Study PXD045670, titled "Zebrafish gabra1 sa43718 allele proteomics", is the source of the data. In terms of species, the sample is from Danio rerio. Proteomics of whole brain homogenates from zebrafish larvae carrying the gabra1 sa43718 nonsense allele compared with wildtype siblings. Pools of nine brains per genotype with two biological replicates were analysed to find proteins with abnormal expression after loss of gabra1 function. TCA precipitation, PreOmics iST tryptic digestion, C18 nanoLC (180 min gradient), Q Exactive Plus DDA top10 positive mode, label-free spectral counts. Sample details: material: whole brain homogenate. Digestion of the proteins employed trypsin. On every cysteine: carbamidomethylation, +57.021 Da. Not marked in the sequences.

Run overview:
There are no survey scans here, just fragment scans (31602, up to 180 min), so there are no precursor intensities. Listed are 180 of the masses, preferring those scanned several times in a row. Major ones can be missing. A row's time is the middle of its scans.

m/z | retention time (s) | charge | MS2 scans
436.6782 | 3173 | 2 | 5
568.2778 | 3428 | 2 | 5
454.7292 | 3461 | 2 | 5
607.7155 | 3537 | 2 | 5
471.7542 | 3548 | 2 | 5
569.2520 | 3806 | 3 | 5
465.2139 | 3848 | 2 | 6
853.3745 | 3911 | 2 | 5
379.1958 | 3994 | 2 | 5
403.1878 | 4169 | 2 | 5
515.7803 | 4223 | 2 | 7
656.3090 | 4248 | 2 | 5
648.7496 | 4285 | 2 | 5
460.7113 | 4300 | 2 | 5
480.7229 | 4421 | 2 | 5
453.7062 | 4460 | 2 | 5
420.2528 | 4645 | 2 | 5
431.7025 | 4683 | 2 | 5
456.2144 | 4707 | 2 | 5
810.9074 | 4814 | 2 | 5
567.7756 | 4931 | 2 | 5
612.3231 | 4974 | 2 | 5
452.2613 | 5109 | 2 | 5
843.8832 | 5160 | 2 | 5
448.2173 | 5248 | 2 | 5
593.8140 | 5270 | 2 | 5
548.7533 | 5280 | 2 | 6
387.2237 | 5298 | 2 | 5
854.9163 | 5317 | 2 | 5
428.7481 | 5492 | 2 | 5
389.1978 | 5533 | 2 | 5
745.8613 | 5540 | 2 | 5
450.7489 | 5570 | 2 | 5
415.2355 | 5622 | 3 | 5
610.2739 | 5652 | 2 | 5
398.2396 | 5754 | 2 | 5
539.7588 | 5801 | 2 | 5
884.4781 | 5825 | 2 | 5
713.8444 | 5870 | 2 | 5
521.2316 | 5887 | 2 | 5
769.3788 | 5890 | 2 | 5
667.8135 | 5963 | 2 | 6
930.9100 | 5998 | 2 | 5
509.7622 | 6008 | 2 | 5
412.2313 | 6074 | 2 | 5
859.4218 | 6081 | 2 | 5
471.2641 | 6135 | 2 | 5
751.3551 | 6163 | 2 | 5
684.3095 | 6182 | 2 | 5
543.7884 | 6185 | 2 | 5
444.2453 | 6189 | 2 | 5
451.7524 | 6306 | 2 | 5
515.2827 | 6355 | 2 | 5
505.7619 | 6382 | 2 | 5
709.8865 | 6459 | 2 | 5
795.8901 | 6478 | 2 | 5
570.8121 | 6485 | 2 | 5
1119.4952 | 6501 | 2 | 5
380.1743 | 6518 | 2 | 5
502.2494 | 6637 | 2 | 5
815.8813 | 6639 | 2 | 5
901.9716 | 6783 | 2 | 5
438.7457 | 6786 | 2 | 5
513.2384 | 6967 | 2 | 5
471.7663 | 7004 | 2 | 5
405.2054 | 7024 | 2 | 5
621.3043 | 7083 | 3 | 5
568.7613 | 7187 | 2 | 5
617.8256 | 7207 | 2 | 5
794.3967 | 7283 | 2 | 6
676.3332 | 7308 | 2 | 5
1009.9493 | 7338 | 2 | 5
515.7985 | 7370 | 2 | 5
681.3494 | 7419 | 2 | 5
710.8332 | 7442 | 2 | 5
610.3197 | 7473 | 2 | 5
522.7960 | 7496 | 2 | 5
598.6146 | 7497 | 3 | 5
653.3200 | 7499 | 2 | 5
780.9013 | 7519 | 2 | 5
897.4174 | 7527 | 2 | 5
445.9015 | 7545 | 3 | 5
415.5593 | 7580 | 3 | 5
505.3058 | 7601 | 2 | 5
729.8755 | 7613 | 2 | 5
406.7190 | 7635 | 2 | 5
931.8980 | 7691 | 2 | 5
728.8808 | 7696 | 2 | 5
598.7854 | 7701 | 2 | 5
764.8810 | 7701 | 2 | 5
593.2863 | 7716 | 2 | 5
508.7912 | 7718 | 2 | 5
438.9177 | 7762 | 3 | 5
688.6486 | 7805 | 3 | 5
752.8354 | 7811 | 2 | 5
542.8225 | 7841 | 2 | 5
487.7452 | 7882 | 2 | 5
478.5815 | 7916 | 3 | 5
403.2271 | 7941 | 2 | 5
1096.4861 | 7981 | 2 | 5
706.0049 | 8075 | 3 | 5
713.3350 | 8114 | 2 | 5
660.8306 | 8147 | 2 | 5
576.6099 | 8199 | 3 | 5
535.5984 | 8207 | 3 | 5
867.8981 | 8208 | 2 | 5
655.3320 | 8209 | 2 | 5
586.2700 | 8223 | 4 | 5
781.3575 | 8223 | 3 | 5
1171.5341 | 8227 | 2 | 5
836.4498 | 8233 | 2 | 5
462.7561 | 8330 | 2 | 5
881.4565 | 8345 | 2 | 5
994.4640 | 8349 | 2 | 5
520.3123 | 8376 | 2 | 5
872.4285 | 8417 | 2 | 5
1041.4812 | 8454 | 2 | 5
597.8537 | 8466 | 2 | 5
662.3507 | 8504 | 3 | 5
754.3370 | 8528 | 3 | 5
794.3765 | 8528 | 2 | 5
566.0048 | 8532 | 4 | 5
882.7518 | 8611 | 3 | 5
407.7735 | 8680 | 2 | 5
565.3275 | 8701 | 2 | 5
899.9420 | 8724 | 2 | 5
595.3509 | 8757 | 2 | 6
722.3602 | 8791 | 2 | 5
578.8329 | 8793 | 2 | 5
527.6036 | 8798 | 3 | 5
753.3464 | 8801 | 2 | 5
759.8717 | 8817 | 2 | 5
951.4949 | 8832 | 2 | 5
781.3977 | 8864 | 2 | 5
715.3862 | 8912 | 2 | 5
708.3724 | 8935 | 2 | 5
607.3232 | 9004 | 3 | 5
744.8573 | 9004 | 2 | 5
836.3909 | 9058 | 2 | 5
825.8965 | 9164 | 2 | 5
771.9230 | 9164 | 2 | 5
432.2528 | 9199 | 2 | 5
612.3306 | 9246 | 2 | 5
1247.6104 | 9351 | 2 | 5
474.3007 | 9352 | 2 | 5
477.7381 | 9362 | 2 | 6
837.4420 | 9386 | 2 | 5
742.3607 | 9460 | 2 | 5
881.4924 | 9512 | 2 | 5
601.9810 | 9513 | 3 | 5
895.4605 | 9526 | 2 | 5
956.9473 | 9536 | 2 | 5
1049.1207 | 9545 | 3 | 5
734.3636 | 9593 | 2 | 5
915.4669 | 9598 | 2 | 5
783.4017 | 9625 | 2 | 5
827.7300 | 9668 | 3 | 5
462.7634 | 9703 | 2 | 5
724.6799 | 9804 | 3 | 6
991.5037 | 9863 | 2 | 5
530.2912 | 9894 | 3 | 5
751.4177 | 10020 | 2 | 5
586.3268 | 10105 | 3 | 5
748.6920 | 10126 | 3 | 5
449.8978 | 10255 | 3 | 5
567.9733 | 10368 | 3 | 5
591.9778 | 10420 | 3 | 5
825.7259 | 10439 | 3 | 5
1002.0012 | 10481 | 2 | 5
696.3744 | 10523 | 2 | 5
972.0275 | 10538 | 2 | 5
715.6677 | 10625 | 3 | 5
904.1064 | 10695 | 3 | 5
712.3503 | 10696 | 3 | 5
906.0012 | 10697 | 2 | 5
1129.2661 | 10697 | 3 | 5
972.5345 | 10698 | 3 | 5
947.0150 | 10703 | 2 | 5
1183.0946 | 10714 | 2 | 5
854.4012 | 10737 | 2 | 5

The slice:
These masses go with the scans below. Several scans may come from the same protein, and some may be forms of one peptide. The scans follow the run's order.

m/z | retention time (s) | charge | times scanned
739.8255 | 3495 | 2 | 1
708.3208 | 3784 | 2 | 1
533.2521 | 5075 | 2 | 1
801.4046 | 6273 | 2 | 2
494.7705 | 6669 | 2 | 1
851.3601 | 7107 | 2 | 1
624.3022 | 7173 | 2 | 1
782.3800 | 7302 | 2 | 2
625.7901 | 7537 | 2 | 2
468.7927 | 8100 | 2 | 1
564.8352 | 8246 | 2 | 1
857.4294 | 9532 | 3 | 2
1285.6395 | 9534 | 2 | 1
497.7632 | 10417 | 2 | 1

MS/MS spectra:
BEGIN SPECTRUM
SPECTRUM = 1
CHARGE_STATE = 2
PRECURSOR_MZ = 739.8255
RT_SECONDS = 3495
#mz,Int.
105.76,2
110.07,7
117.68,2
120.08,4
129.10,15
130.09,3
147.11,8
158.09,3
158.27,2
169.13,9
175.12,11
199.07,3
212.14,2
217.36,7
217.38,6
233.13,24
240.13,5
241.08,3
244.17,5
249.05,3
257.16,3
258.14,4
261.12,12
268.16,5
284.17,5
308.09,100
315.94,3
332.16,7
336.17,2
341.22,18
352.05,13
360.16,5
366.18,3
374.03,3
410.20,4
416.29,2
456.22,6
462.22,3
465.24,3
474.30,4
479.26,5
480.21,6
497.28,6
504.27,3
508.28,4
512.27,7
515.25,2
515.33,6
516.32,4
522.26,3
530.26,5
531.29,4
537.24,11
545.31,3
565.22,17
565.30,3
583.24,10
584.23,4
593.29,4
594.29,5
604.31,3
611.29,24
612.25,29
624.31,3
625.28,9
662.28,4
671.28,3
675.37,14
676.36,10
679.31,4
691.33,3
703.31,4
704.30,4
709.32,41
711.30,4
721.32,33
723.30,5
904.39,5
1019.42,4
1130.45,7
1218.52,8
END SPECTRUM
First choice: M[+15.9949]IAQDNQEEEQK
Confidence in the match: 90%
Other candidates: nothing close
Assignments: {"y1 +K": 147.11, "y7": 904.39, "y8 +D": 1019.42, "y10 +AQ": 1218.52, "b2 +M[+15.9949]I": 261.12, "b3 +A": 332.16, "y1-H2O": 129.10, "y1-NH3": 130.09, "y2-H2O": 257.16, "y2-NH3": 258.14, "y4-H2O": 515.25, "y9-NH3": 1130.45, "b3-CH4SO": 268.16, "b6-H2O": 671.28, "a2": 233.13}

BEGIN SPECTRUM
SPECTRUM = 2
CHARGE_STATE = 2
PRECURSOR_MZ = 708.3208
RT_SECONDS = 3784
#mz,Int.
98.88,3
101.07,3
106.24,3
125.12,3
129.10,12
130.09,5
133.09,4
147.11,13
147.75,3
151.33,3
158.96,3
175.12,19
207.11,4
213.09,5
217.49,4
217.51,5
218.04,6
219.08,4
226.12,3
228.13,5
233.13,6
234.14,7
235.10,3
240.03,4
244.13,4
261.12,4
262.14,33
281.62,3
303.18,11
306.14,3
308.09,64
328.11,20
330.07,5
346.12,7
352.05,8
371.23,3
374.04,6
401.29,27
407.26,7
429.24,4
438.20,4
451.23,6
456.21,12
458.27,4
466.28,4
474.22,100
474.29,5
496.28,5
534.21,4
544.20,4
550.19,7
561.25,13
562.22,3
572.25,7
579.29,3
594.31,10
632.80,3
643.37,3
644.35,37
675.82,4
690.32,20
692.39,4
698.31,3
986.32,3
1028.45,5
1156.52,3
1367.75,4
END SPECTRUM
First choice: not identified

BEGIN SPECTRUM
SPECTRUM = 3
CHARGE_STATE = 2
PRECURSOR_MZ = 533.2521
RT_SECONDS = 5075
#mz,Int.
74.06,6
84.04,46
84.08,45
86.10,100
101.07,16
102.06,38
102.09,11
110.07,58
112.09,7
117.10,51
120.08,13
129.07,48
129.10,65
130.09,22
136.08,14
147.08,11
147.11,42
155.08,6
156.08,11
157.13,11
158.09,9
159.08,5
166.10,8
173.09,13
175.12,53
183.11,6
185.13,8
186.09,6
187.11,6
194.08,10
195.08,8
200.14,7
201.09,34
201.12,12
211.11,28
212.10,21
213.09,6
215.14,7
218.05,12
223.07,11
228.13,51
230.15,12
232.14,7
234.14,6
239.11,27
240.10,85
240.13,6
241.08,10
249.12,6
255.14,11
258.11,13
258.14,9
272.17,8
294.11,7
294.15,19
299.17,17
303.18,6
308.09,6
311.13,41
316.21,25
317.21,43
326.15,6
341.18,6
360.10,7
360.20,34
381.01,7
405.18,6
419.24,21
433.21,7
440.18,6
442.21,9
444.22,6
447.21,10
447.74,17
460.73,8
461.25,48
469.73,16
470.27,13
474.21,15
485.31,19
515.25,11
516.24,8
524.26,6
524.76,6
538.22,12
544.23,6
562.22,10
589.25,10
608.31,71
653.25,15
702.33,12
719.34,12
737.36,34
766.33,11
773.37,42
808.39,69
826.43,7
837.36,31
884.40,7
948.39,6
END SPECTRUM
First choice: EQAEFTGQR
Confidence in the match: 99%
Other candidates: nothing close
Assignments: {"y1 +R": 175.12, "y2 +Q": 303.18, "y3 +G": 360.20, "y4 +T": 461.25, "y5 +F": 608.31, "y6 +E": 737.36, "y7 +A": 808.39, "b2 +EQ": 258.11, "y1-NH3": 158.09, "y4-NH3": 444.22, "y6-H2O": 719.34, "b2-H2O": 240.10, "b2-NH3": 241.08, "b3-H2O": 311.13, "b4-H2O": 440.18, "a1": 102.06, "immonium T": 74.06, "immonium E-H2O": 84.04, "immonium Q": 101.07, "immonium R-NH3": 112.09, "immonium F": 120.08}
Probably mixed in: VQALDDEM[+15.9949]K, 2+, precursor 532.75. Ions: y1 147.11, b2 228.13, y2 294.15, b3 299.17, y4 538.22, y5 653.25, y6 766.33, y7 837.36

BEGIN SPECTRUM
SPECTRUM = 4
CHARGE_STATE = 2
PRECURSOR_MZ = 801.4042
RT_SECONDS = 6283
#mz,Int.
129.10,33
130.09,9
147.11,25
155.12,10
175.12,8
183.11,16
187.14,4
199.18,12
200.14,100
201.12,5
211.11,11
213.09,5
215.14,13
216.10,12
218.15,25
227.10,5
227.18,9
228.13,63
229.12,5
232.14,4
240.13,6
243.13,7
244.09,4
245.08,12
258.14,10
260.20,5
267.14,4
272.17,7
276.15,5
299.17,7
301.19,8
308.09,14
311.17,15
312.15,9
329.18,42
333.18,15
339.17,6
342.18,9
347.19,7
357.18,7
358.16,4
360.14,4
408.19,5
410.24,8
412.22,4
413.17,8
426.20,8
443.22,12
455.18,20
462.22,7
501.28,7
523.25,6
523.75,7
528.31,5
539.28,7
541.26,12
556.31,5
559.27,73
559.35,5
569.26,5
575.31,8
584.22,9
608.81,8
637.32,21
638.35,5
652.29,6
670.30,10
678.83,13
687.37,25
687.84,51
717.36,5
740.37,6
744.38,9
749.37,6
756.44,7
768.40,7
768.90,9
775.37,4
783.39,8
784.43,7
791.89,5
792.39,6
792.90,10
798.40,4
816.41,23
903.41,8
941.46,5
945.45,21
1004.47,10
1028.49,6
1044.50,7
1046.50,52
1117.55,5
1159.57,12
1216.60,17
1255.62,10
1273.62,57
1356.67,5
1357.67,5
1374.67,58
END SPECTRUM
First choice: NLTGGLTEEKPEGEK
Confidence in the match: 99%
Other candidates: nothing close
Assignments: {"y1 +K": 147.11, "y2 +E": 276.15, "y3 +G": 333.18, "y4 +E": 462.22, "y5 +P": 559.27, "y6 +K": 687.37, "y7 +E": 816.41, "y8 +E": 945.45, "y9 +T": 1046.50, "y9^2": 523.75, "y10 +L": 1159.57, "y11 +G": 1216.60, "y11^2": 608.81, "y12 +G": 1273.62, "y12^2": 637.32, "y13 +T": 1374.67, "y13^2": 687.84, "y14^2 +L": 744.38, "b2 +NL": 228.13, "b3 +T": 329.18, "b5 +GG": 443.22, "b6 +L": 556.31, "y1-H2O": 129.10, "y1-NH3": 130.09, "y2-H2O": 258.14, "y5-H2O": 541.26, "y7-H2O": 798.40, "y9-H2O": 1028.49, "y12-H2O": 1255.62, "y13-H2O": 1356.67, "y13-H2O^2": 678.83, "b2-NH3": 211.11, "b3-H2O": 311.17, "b3-NH3": 312.15, "b5-NH3": 426.20, "b6-NH3": 539.28, "a2": 200.14, "a3": 301.19, "a6": 528.31, "parent-H2O^2": 792.39, "int. LT-CO": 187.14, "int. LT": 215.14, "int. TGG": 216.10, "int. PE": 227.10, "int. TEE": 360.14, "int. KPEG": 412.22, "int. PEGE": 413.17, "parent-H2O^2 M+1": 792.90, "y13-H2O M+1": 1357.67}

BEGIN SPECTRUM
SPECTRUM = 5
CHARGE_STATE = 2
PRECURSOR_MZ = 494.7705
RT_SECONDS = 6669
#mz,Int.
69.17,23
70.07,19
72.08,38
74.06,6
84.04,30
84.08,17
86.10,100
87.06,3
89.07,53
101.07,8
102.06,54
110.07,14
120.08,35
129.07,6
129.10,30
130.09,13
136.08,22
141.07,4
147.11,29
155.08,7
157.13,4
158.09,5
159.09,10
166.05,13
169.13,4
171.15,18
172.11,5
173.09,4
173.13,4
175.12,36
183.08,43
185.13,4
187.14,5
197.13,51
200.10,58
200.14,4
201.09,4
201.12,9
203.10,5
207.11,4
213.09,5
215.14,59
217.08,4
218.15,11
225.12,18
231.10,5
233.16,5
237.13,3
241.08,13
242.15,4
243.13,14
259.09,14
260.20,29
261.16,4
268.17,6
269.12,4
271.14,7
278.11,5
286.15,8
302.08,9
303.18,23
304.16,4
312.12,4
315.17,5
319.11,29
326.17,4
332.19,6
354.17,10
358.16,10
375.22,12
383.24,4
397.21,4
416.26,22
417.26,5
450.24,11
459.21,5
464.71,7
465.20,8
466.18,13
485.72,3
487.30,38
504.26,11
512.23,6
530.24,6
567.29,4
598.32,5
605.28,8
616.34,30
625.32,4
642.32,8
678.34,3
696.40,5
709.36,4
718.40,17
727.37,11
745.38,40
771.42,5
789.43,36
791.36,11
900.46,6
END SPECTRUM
First choice: AQATLEDLK
Confidence in the match: 99%
Other candidates: nothing close
Assignments: {"y1 +K": 147.11, "y2 +L": 260.20, "y3 +D": 375.22, "y4 +E": 504.26, "y6 +TL": 718.40, "y7 +A": 789.43, "b2 +AQ": 200.10, "b3 +A": 271.14, "y1-H2O": 129.10, "y1-NH3": 130.09, "y7-H2O": 771.42, "y8-NH3": 900.46, "y8-H2O^2": 450.24, "b2-NH3": 183.08, "a2": 172.11, "int. LED": 358.16, "int. TLED": 459.21, "immonium T": 74.06, "immonium E-H2O": 84.04, "immonium K-NH3": 84.08, "immonium L/I": 86.10, "immonium Q": 101.07, "immonium E": 102.06}
Probably mixed in: ELEEALQR, 2+, precursor 494.26. Ions: y1 175.12, b2 243.13, y2 303.18, y3 416.26, y4 487.30, y5 616.34, y6 745.38

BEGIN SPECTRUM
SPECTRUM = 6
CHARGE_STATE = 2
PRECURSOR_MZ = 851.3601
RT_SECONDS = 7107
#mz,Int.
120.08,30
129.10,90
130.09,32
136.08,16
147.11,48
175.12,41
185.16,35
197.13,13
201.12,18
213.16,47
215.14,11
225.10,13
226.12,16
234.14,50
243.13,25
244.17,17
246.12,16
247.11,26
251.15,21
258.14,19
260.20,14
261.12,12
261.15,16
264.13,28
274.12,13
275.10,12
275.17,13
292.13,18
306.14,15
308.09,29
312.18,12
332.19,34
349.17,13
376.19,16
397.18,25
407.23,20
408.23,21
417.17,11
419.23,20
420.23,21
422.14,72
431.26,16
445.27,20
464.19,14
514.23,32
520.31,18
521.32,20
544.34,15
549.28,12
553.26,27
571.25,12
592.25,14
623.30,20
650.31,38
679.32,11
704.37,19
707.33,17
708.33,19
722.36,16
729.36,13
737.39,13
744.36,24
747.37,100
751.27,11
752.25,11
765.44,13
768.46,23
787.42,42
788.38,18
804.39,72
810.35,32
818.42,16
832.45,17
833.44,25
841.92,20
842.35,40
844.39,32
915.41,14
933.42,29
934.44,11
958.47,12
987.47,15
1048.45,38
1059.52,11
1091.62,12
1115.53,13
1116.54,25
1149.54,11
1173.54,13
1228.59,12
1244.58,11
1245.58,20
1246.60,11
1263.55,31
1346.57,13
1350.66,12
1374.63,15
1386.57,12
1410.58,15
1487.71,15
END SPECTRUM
First choice: QYM[+15.9949]SQDEGPPGFDSK
Confidence in the match: 99%
Other candidates: nothing close
Assignments: {"y1 +K": 147.11, "y2 +S": 234.14, "y3 +D": 349.17, "y5 +GF": 553.26, "y6 +P": 650.31, "y7 +P": 747.37, "y8 +G": 804.39, "y9 +E": 933.42, "y10 +D": 1048.45, "y12 +SQ": 1263.55, "y13 +M[+15.9949]": 1410.58, "b2 +QY": 292.13, "y1-H2O": 129.10, "y1-NH3": 130.09, "y7-H2O": 729.36, "y9-H2O": 915.41, "y13-CH4SO": 1346.57, "b2-H2O": 274.12, "b2-NH3": 275.10, "b3-NH3": 422.14, "b6-H2O": 751.27, "b6-NH3": 752.25, "a2": 264.13, "parent-H2O^2": 842.35, "int. PGFD": 417.17, "int. PPGFD": 514.23, "immonium F": 120.08, "immonium Y": 136.08}
Probably mixed in: IVLEEGTLHTTEGSGR, 2+, precursor 849.93. Ions: y1 175.12, b2 213.16, y4 376.19, y7 707.33, y8 844.39, y11 1115.53, y12 1244.58

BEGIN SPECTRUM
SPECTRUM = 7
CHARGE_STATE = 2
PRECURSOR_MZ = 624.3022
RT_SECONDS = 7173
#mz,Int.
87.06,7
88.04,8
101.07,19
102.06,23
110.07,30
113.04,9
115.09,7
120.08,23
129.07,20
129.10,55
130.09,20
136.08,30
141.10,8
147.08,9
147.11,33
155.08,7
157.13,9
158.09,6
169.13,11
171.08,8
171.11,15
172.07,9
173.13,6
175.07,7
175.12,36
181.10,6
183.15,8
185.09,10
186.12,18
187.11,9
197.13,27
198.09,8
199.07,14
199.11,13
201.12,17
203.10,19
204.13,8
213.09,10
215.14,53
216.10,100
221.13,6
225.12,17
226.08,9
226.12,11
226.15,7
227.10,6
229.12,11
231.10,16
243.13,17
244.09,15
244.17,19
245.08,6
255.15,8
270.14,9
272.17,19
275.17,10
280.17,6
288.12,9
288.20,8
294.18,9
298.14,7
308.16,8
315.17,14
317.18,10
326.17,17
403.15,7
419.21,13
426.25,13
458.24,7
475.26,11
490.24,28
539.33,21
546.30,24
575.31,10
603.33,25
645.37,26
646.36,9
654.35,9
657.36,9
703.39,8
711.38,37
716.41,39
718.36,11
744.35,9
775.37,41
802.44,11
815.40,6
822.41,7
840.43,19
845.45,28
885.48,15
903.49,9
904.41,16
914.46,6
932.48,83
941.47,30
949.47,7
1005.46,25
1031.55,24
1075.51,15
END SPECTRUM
First choice: ELTEGDIAM[+15.9949]PR
Confidence in the match: 99%
Other candidates: nothing close
Assignments: {"y1 +R": 175.12, "y2 +P": 272.17, "y3 +M[+15.9949]": 419.21, "y4 +A": 490.24, "y5 +I": 603.33, "y6 +D": 718.36, "y7 +G": 775.37, "y8 +E": 904.41, "y9 +T": 1005.46, "b2 +EL": 243.13, "y1-NH3": 158.09, "y2-NH3": 255.15, "y4-CH4SO": 426.25, "y5-CH4SO": 539.33, "y6-CH4SO": 654.35, "y7-CH4SO": 711.38, "y8-CH4SO": 840.43, "y9-CH4SO": 941.47, "b2-H2O": 225.12, "b3-H2O": 326.17, "a1": 102.06, "a2": 215.14, "int. TEG": 288.12, "int. TEGD": 403.15, "immonium D": 88.04}
Probably mixed in: TNVSEAVANSVR, 2+, precursor 623.83. Ions: b2 216.10, b3 315.17, y4 475.26, y5 546.30, y6 645.37, y7 716.41, y8 845.45, y9 932.48, y10 1031.55

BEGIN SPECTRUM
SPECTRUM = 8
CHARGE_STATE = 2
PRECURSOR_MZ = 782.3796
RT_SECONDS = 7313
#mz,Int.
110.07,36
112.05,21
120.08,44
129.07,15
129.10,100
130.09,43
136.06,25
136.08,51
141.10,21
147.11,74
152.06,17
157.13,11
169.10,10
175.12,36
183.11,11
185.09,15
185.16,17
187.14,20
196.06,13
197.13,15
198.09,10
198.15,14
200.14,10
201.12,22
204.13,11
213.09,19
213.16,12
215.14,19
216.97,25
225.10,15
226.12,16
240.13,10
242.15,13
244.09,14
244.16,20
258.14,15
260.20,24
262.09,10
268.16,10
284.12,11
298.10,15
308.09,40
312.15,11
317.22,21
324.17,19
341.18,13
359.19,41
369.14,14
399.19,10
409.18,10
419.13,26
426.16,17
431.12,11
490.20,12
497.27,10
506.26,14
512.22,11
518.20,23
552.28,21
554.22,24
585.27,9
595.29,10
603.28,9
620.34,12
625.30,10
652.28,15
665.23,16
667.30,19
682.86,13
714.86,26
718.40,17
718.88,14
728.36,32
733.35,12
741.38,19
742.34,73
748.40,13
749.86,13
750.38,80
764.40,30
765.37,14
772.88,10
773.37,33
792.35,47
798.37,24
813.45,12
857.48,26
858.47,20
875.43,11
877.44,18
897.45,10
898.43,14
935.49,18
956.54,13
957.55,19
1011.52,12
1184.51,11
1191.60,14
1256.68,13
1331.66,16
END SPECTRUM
First choice: APGM[+15.9949]NSLEQGM[+15.9949]VGLK
Confidence in the match: 90%
Other candidates: nothing close
Assignments: {"y1 +K": 147.11, "y2 +L": 260.20, "y3 +G": 317.22, "y6 +GM[+15.9949]V": 620.34, "y7 +Q": 748.40, "y8 +E": 877.44, "y11 +NSL": 1191.60, "b2 +AP": 169.10, "b3 +G": 226.12, "y1-H2O": 129.10, "y1-NH3": 130.09, "y13-CH4SO": 1331.66, "a2": 141.10, "parent-H2O^2": 773.37}

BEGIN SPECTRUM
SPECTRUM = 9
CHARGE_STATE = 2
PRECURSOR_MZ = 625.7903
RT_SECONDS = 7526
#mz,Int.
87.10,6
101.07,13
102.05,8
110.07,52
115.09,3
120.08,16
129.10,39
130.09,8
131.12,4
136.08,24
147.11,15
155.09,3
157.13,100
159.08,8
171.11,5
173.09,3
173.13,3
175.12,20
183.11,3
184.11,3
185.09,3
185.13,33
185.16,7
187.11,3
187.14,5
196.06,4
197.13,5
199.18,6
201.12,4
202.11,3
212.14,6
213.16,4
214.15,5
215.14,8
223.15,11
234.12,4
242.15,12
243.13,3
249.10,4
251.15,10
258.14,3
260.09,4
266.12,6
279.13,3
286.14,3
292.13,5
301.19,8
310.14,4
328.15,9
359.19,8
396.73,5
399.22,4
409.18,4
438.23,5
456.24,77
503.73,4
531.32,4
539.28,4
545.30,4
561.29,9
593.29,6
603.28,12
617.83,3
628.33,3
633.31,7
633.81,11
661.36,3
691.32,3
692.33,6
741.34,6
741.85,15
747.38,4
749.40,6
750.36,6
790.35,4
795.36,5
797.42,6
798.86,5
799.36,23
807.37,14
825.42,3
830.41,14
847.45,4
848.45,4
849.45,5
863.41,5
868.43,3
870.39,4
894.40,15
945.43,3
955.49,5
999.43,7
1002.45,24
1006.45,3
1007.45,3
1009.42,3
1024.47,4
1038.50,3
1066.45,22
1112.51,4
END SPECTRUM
First choice: ALGDSGFM[+15.9949]PPDK
Confidence in the match: 99%
Other candidates: nothing close
Assignments: {"y1 +K": 147.11, "y3 +PD": 359.19, "y4 +P": 456.24, "y5 +M[+15.9949]": 603.28, "y7 +GF": 807.37, "y8 +S": 894.40, "y9 +D": 1009.42, "y10 +G": 1066.45, "b2 +AL": 185.13, "b3 +G": 242.15, "y1-H2O": 129.10, "y1-NH3": 130.09, "y4-H2O": 438.23, "y5-CH4SO": 539.28, "y8-CH4SO": 830.41, "y9-CH4SO": 945.43, "y10-CH4SO": 1002.45, "a2": 157.13, "a3": 214.15, "int. GDS": 260.09, "int. LGD": 286.14, "int. SGF": 292.13, "int. PPD": 310.14, "immonium F": 120.08}

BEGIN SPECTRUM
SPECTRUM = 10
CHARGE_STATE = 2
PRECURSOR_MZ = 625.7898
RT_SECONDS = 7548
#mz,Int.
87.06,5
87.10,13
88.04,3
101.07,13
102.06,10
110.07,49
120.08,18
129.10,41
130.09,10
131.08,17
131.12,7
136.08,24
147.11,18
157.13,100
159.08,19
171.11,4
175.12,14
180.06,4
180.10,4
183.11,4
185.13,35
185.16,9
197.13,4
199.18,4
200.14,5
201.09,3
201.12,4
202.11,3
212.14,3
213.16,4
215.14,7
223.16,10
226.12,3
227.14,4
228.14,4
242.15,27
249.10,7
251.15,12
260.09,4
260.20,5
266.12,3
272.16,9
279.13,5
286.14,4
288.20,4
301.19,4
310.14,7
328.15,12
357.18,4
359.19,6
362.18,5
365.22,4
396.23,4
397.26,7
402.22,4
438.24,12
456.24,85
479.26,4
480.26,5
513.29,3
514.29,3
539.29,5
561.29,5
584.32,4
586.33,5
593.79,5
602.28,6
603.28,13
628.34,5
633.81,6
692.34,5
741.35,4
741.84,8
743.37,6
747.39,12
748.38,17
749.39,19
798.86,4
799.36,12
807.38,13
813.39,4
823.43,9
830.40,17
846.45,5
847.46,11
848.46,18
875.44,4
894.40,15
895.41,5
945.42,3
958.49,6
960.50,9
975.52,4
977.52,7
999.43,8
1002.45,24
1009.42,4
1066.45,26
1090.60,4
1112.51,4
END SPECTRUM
The same precursor as scan 9 and at about the same time. The peaks in common include scan 9's y1, y3, y4, y5, y7, y8, y9 and y10.
First choice: ALGDSGFM[+15.9949]PPDK
Confidence in the match: 99%
Other candidates: nothing close
Assignments: {"y1 +K": 147.11, "y3 +PD": 359.19, "y4 +P": 456.24, "y5 +M[+15.9949]": 603.28, "y7 +GF": 807.38, "y8 +S": 894.40, "y9 +D": 1009.42, "y10 +G": 1066.45, "b2 +AL": 185.13, "b3 +G": 242.15, "b4 +D": 357.18, "y1-H2O": 129.10, "y1-NH3": 130.09, "y4-H2O": 438.24, "y7-CH4SO": 743.37, "y8-CH4SO": 830.40, "y10-CH4SO": 1002.45, "a2": 157.13, "parent-CH4SO^2": 593.79, "int. GDS": 260.09, "int. LGD": 286.14, "int. PPD": 310.14, "immonium D": 88.04, "immonium F": 120.08}

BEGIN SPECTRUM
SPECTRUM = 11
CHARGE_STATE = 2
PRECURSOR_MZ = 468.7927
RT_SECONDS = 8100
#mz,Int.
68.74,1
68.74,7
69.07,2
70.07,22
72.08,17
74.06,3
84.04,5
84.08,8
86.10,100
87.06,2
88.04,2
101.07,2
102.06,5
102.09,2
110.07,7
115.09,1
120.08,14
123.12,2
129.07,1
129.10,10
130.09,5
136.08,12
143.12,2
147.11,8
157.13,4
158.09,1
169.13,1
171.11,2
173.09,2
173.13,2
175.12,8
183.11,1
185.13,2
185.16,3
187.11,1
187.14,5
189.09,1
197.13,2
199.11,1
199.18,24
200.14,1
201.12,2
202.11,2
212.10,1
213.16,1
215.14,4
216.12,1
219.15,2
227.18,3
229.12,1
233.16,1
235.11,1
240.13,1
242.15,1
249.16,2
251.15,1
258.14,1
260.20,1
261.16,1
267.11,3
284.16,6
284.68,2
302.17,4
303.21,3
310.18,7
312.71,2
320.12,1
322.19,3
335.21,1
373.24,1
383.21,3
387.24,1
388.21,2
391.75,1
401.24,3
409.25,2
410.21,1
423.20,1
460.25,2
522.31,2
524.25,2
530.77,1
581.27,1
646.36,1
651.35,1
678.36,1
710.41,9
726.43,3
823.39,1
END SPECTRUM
First choice: LISTLVYK
Confidence in the match: 30%
Other candidates: none of these, 70%
Assignments: {"y1 +K": 147.11, "y2 +Y": 310.18, "y6": 710.41, "b2 +LI": 227.18, "y1-H2O": 129.10, "y1-NH3": 130.09, "a2": 199.18, "int. IS-CO": 173.13, "int. IS-H2O": 183.11, "int. LV-CO": 185.16, "int. TL-CO": 187.14, "int. ST": 189.09, "int. TL-H2O": 197.13, "int. IS": 201.12, "int. LV": 213.16, "int. TL": 215.14, "int. IST-H2O": 284.16, "int. IST": 302.17, "int. STLV": 401.24, "immonium V": 72.08, "immonium T": 74.06, "immonium K-NH3": 84.08, "immonium L/I": 86.10, "immonium Y": 136.08}

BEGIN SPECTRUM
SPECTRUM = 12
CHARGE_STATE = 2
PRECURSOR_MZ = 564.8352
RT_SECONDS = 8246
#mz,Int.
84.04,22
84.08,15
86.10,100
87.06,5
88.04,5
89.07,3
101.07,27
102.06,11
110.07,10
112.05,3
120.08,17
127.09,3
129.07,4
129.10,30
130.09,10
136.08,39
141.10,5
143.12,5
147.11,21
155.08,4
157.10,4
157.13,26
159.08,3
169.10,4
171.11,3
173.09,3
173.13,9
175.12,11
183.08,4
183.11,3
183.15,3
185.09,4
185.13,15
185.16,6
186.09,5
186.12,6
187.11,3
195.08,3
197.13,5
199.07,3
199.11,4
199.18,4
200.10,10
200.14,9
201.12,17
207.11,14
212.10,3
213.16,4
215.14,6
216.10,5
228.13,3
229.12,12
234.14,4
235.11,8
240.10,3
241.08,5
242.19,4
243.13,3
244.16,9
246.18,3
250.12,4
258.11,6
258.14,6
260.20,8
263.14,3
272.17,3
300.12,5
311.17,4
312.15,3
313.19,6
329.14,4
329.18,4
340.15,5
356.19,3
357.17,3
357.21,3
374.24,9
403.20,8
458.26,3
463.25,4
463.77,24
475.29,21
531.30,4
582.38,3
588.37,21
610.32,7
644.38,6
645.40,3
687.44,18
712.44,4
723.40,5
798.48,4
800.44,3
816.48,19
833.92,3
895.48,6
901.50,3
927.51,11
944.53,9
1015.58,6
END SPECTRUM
First choice: LAQEVLTNLK
Confidence in the match: 99%
Other candidates: nothing close
Assignments: {"y1 +K": 147.11, "y2 +L": 260.20, "y3 +N": 374.24, "y4 +T": 475.29, "y5 +L": 588.37, "y6 +V": 687.44, "y7 +E": 816.48, "y8 +Q": 944.53, "y9 +A": 1015.58, "b2 +LA": 185.13, "b3 +Q": 313.19, "y1-H2O": 129.10, "y1-NH3": 130.09, "y2-H2O": 242.19, "y3-NH3": 357.21, "y4-NH3": 458.26, "y7-H2O": 798.48, "y8-NH3": 927.51, "y8-H2O^2": 463.77, "a2": 157.13, "int. LTN-H2O": 311.17, "int. AQE": 329.14, "int. LTN": 329.18, "int. QEV": 357.17, "immonium E-H2O": 84.04, "immonium K-NH3": 84.08, "immonium L/I": 86.10, "immonium N": 87.06, "immonium Q": 101.07, "immonium E": 102.06}
Probably mixed in: YATALFSAASK, 2+, precursor 565.30. Ions: y2 234.14, b2 235.11, y5 463.25, y6 610.32, y7 723.40, y9 895.48

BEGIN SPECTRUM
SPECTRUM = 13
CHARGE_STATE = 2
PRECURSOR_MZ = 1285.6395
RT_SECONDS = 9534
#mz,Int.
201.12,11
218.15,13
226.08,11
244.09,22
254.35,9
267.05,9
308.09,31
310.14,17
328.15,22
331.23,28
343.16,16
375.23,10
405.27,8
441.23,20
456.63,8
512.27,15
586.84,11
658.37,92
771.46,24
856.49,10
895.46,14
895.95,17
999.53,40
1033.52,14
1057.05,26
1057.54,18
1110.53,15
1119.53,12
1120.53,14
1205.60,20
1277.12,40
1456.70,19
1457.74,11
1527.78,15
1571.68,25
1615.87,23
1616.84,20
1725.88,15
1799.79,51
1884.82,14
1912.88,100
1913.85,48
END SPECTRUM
First choice: NEVDDTQIQAARDDVELPTELAK
Confidence in the match: 90%
Other candidates: nothing close
Assignments: {"y2 +AK": 218.15, "y3 +L": 331.23, "y6 +PTE": 658.37, "y7 +L": 771.46, "y14": 1527.78, "y18^2": 999.53, "b2 +NE": 244.09, "b3 +V": 343.16, "b14": 1571.68, "b16 +VE": 1799.79, "b17 +L": 1912.88, "y2-NH3": 201.12, "b2-H2O": 226.08, "parent-NH3^2": 1277.12, "int. PTE-H2O": 310.14, "int. PTE": 328.15, "int. ELPT": 441.23, "int. PTELA": 512.27}

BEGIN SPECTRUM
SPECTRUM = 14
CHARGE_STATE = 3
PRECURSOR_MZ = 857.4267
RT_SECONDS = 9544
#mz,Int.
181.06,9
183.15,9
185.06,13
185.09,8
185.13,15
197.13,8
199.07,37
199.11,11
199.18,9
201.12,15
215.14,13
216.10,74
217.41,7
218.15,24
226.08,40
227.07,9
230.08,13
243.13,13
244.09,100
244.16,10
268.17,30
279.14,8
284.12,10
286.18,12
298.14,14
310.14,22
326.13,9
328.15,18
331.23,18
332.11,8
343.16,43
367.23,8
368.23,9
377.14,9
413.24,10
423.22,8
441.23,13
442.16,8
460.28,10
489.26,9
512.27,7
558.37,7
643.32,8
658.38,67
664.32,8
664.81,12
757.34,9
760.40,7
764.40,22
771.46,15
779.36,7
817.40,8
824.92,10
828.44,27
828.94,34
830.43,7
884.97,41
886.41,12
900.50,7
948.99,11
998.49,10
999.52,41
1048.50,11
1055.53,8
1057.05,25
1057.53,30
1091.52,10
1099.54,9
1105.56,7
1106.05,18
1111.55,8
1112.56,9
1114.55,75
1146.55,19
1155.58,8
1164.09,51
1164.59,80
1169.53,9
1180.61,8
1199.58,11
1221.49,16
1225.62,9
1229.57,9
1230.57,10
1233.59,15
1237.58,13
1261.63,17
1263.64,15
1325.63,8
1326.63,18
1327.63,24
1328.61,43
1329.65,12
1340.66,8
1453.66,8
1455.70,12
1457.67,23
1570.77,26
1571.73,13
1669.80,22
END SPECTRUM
The same neutral mass as scan 13, at another charge and at about the same time. The peaks in common include scan 13's b2, b3, y2, y3, y6, y7 and y18^2.
First choice: NEVDDTQIQAARDDVELPTELAK
Confidence in the match: 99%
Other candidates: nothing close
Assignments: {"y2 +AK": 218.15, "y3 +L": 331.23, "y4 +E": 460.28, "y6 +PT": 658.38, "y7 +L": 771.46, "y8 +E": 900.50, "y14^2": 764.40, "y15^2 +Q": 828.44, "y16^2 +I": 884.97, "y17^2 +Q": 948.99, "y18^2 +T": 999.52, "y19^2 +D": 1057.05, "y20^2 +D": 1114.55, "y21^2 +V": 1164.09, "b2 +NE": 244.09, "b3 +V": 343.16, "y2-NH3": 201.12, "y20-H2O^2": 1105.56, "y20-NH3^2": 1106.05, "y21-NH3^2": 1155.58, "b2-H2O": 226.08, "b2-NH3": 227.07, "b3-NH3": 326.13, "a2": 216.10, "int. LA": 185.13, "int. PT": 199.11, "int. EL-CO": 215.14, "int. EL": 243.13, "int. PTE-H2O": 310.14, "int. PTE": 328.15, "int. DDT": 332.11, "int. ELPT": 441.23, "int. PTELA": 512.27, "y15^2 M+1": 828.94, "y21^2 M+1": 1164.59}

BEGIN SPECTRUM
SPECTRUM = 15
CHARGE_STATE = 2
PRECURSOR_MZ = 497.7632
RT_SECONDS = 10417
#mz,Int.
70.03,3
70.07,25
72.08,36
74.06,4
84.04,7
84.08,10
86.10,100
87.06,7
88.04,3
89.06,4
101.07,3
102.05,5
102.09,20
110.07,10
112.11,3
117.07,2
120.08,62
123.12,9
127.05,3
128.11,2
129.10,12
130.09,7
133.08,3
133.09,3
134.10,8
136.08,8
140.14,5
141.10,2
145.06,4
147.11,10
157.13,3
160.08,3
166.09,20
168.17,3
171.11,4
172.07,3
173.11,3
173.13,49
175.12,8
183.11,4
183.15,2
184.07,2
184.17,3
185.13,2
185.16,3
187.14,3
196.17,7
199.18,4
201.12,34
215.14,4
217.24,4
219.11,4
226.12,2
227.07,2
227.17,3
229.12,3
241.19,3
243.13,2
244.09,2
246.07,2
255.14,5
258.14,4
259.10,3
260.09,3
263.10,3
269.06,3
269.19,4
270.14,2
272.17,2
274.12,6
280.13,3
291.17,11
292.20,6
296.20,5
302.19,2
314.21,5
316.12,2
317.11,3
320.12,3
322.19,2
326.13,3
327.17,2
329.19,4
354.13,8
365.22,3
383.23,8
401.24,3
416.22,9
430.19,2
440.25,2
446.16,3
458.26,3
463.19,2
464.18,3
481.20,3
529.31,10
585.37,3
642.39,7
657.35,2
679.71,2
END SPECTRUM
First choice: SLLSLGSGNF
Confidence in the match: 99%
Other candidates: nothing close
Assignments: {"y1 +F": 166.09, "y2 +N": 280.13, "y5 +GSG": 481.20, "b2 +SL": 201.12, "b3 +L": 314.21, "b4 +S": 401.24, "y2-NH3": 263.10, "y3-NH3": 320.12, "y5-H2O": 463.19, "y5-NH3": 464.18, "b2-H2O": 183.11, "b3-H2O": 296.20, "b4-H2O": 383.23, "a2": 173.13, "int. GS-H2O": 127.05, "int. GS": 145.06, "int. LG": 171.11, "int. GN": 172.07, "int. LL-CO": 199.18, "int. LL": 227.17, "int. SLG": 258.14, "int. SGN": 259.10, "immonium L/I": 86.10, "immonium N": 87.06, "immonium F": 120.08}

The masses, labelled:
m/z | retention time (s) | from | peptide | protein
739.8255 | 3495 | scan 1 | M[+15.9949]IAQDNQEEEQK | cplx3b
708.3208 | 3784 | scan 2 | no label | -
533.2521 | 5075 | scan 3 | EQAEFTGQR | pgam5
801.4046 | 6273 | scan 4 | NLTGGLTEEKPEGEK | cplx3b
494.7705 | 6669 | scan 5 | AQATLEDLK | cplx3b
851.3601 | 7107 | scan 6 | QYM[+15.9949]SQDEGPPGFDSK | dhrs1
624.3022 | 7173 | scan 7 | ELTEGDIAM[+15.9949]PR | phospho2
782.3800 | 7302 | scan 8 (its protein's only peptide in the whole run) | APGM[+15.9949]NSLEQGM[+15.9949]VGLK | ythdf1 (rests on one peptide)
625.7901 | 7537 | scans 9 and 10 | ALGDSGFM[+15.9949]PPDK | pgam5
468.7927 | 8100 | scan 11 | LISTLVYK (only a guess) | xpo1b, if the peptide is right
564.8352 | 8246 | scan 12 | LAQEVLTNLK | a variant or close relative of xpo1b
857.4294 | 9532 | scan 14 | NEVDDTQIQAARDDVELPTELAK | cplx3b
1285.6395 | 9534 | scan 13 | NEVDDTQIQAARDDVELPTELAK | cplx3b
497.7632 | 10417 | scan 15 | SLLSLGSGNF | dhrs1

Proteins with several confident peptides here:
- Scans 1, 4, 5, 13 and 14: 4 peptides of Complexin-3b (cplx3b, D2K290). These scans cover residues 15-29, 83-117 and 139-147 of its 156 residues.
- Scans 3, 9 and 10: 2 peptides of Serine/threonine-protein phosphatase PGAM5, mitochondrial (pgam5, Q502L2). These scans cover residues 126-134 and 274-285 of its 289 residues.
- Scans 6 and 15: 2 peptides of Dehydrogenase/reductase (SDR family) member 1 (dhrs1, Q6GQN9). These scans cover residues 201-215 and 301-310 of its 310 residues.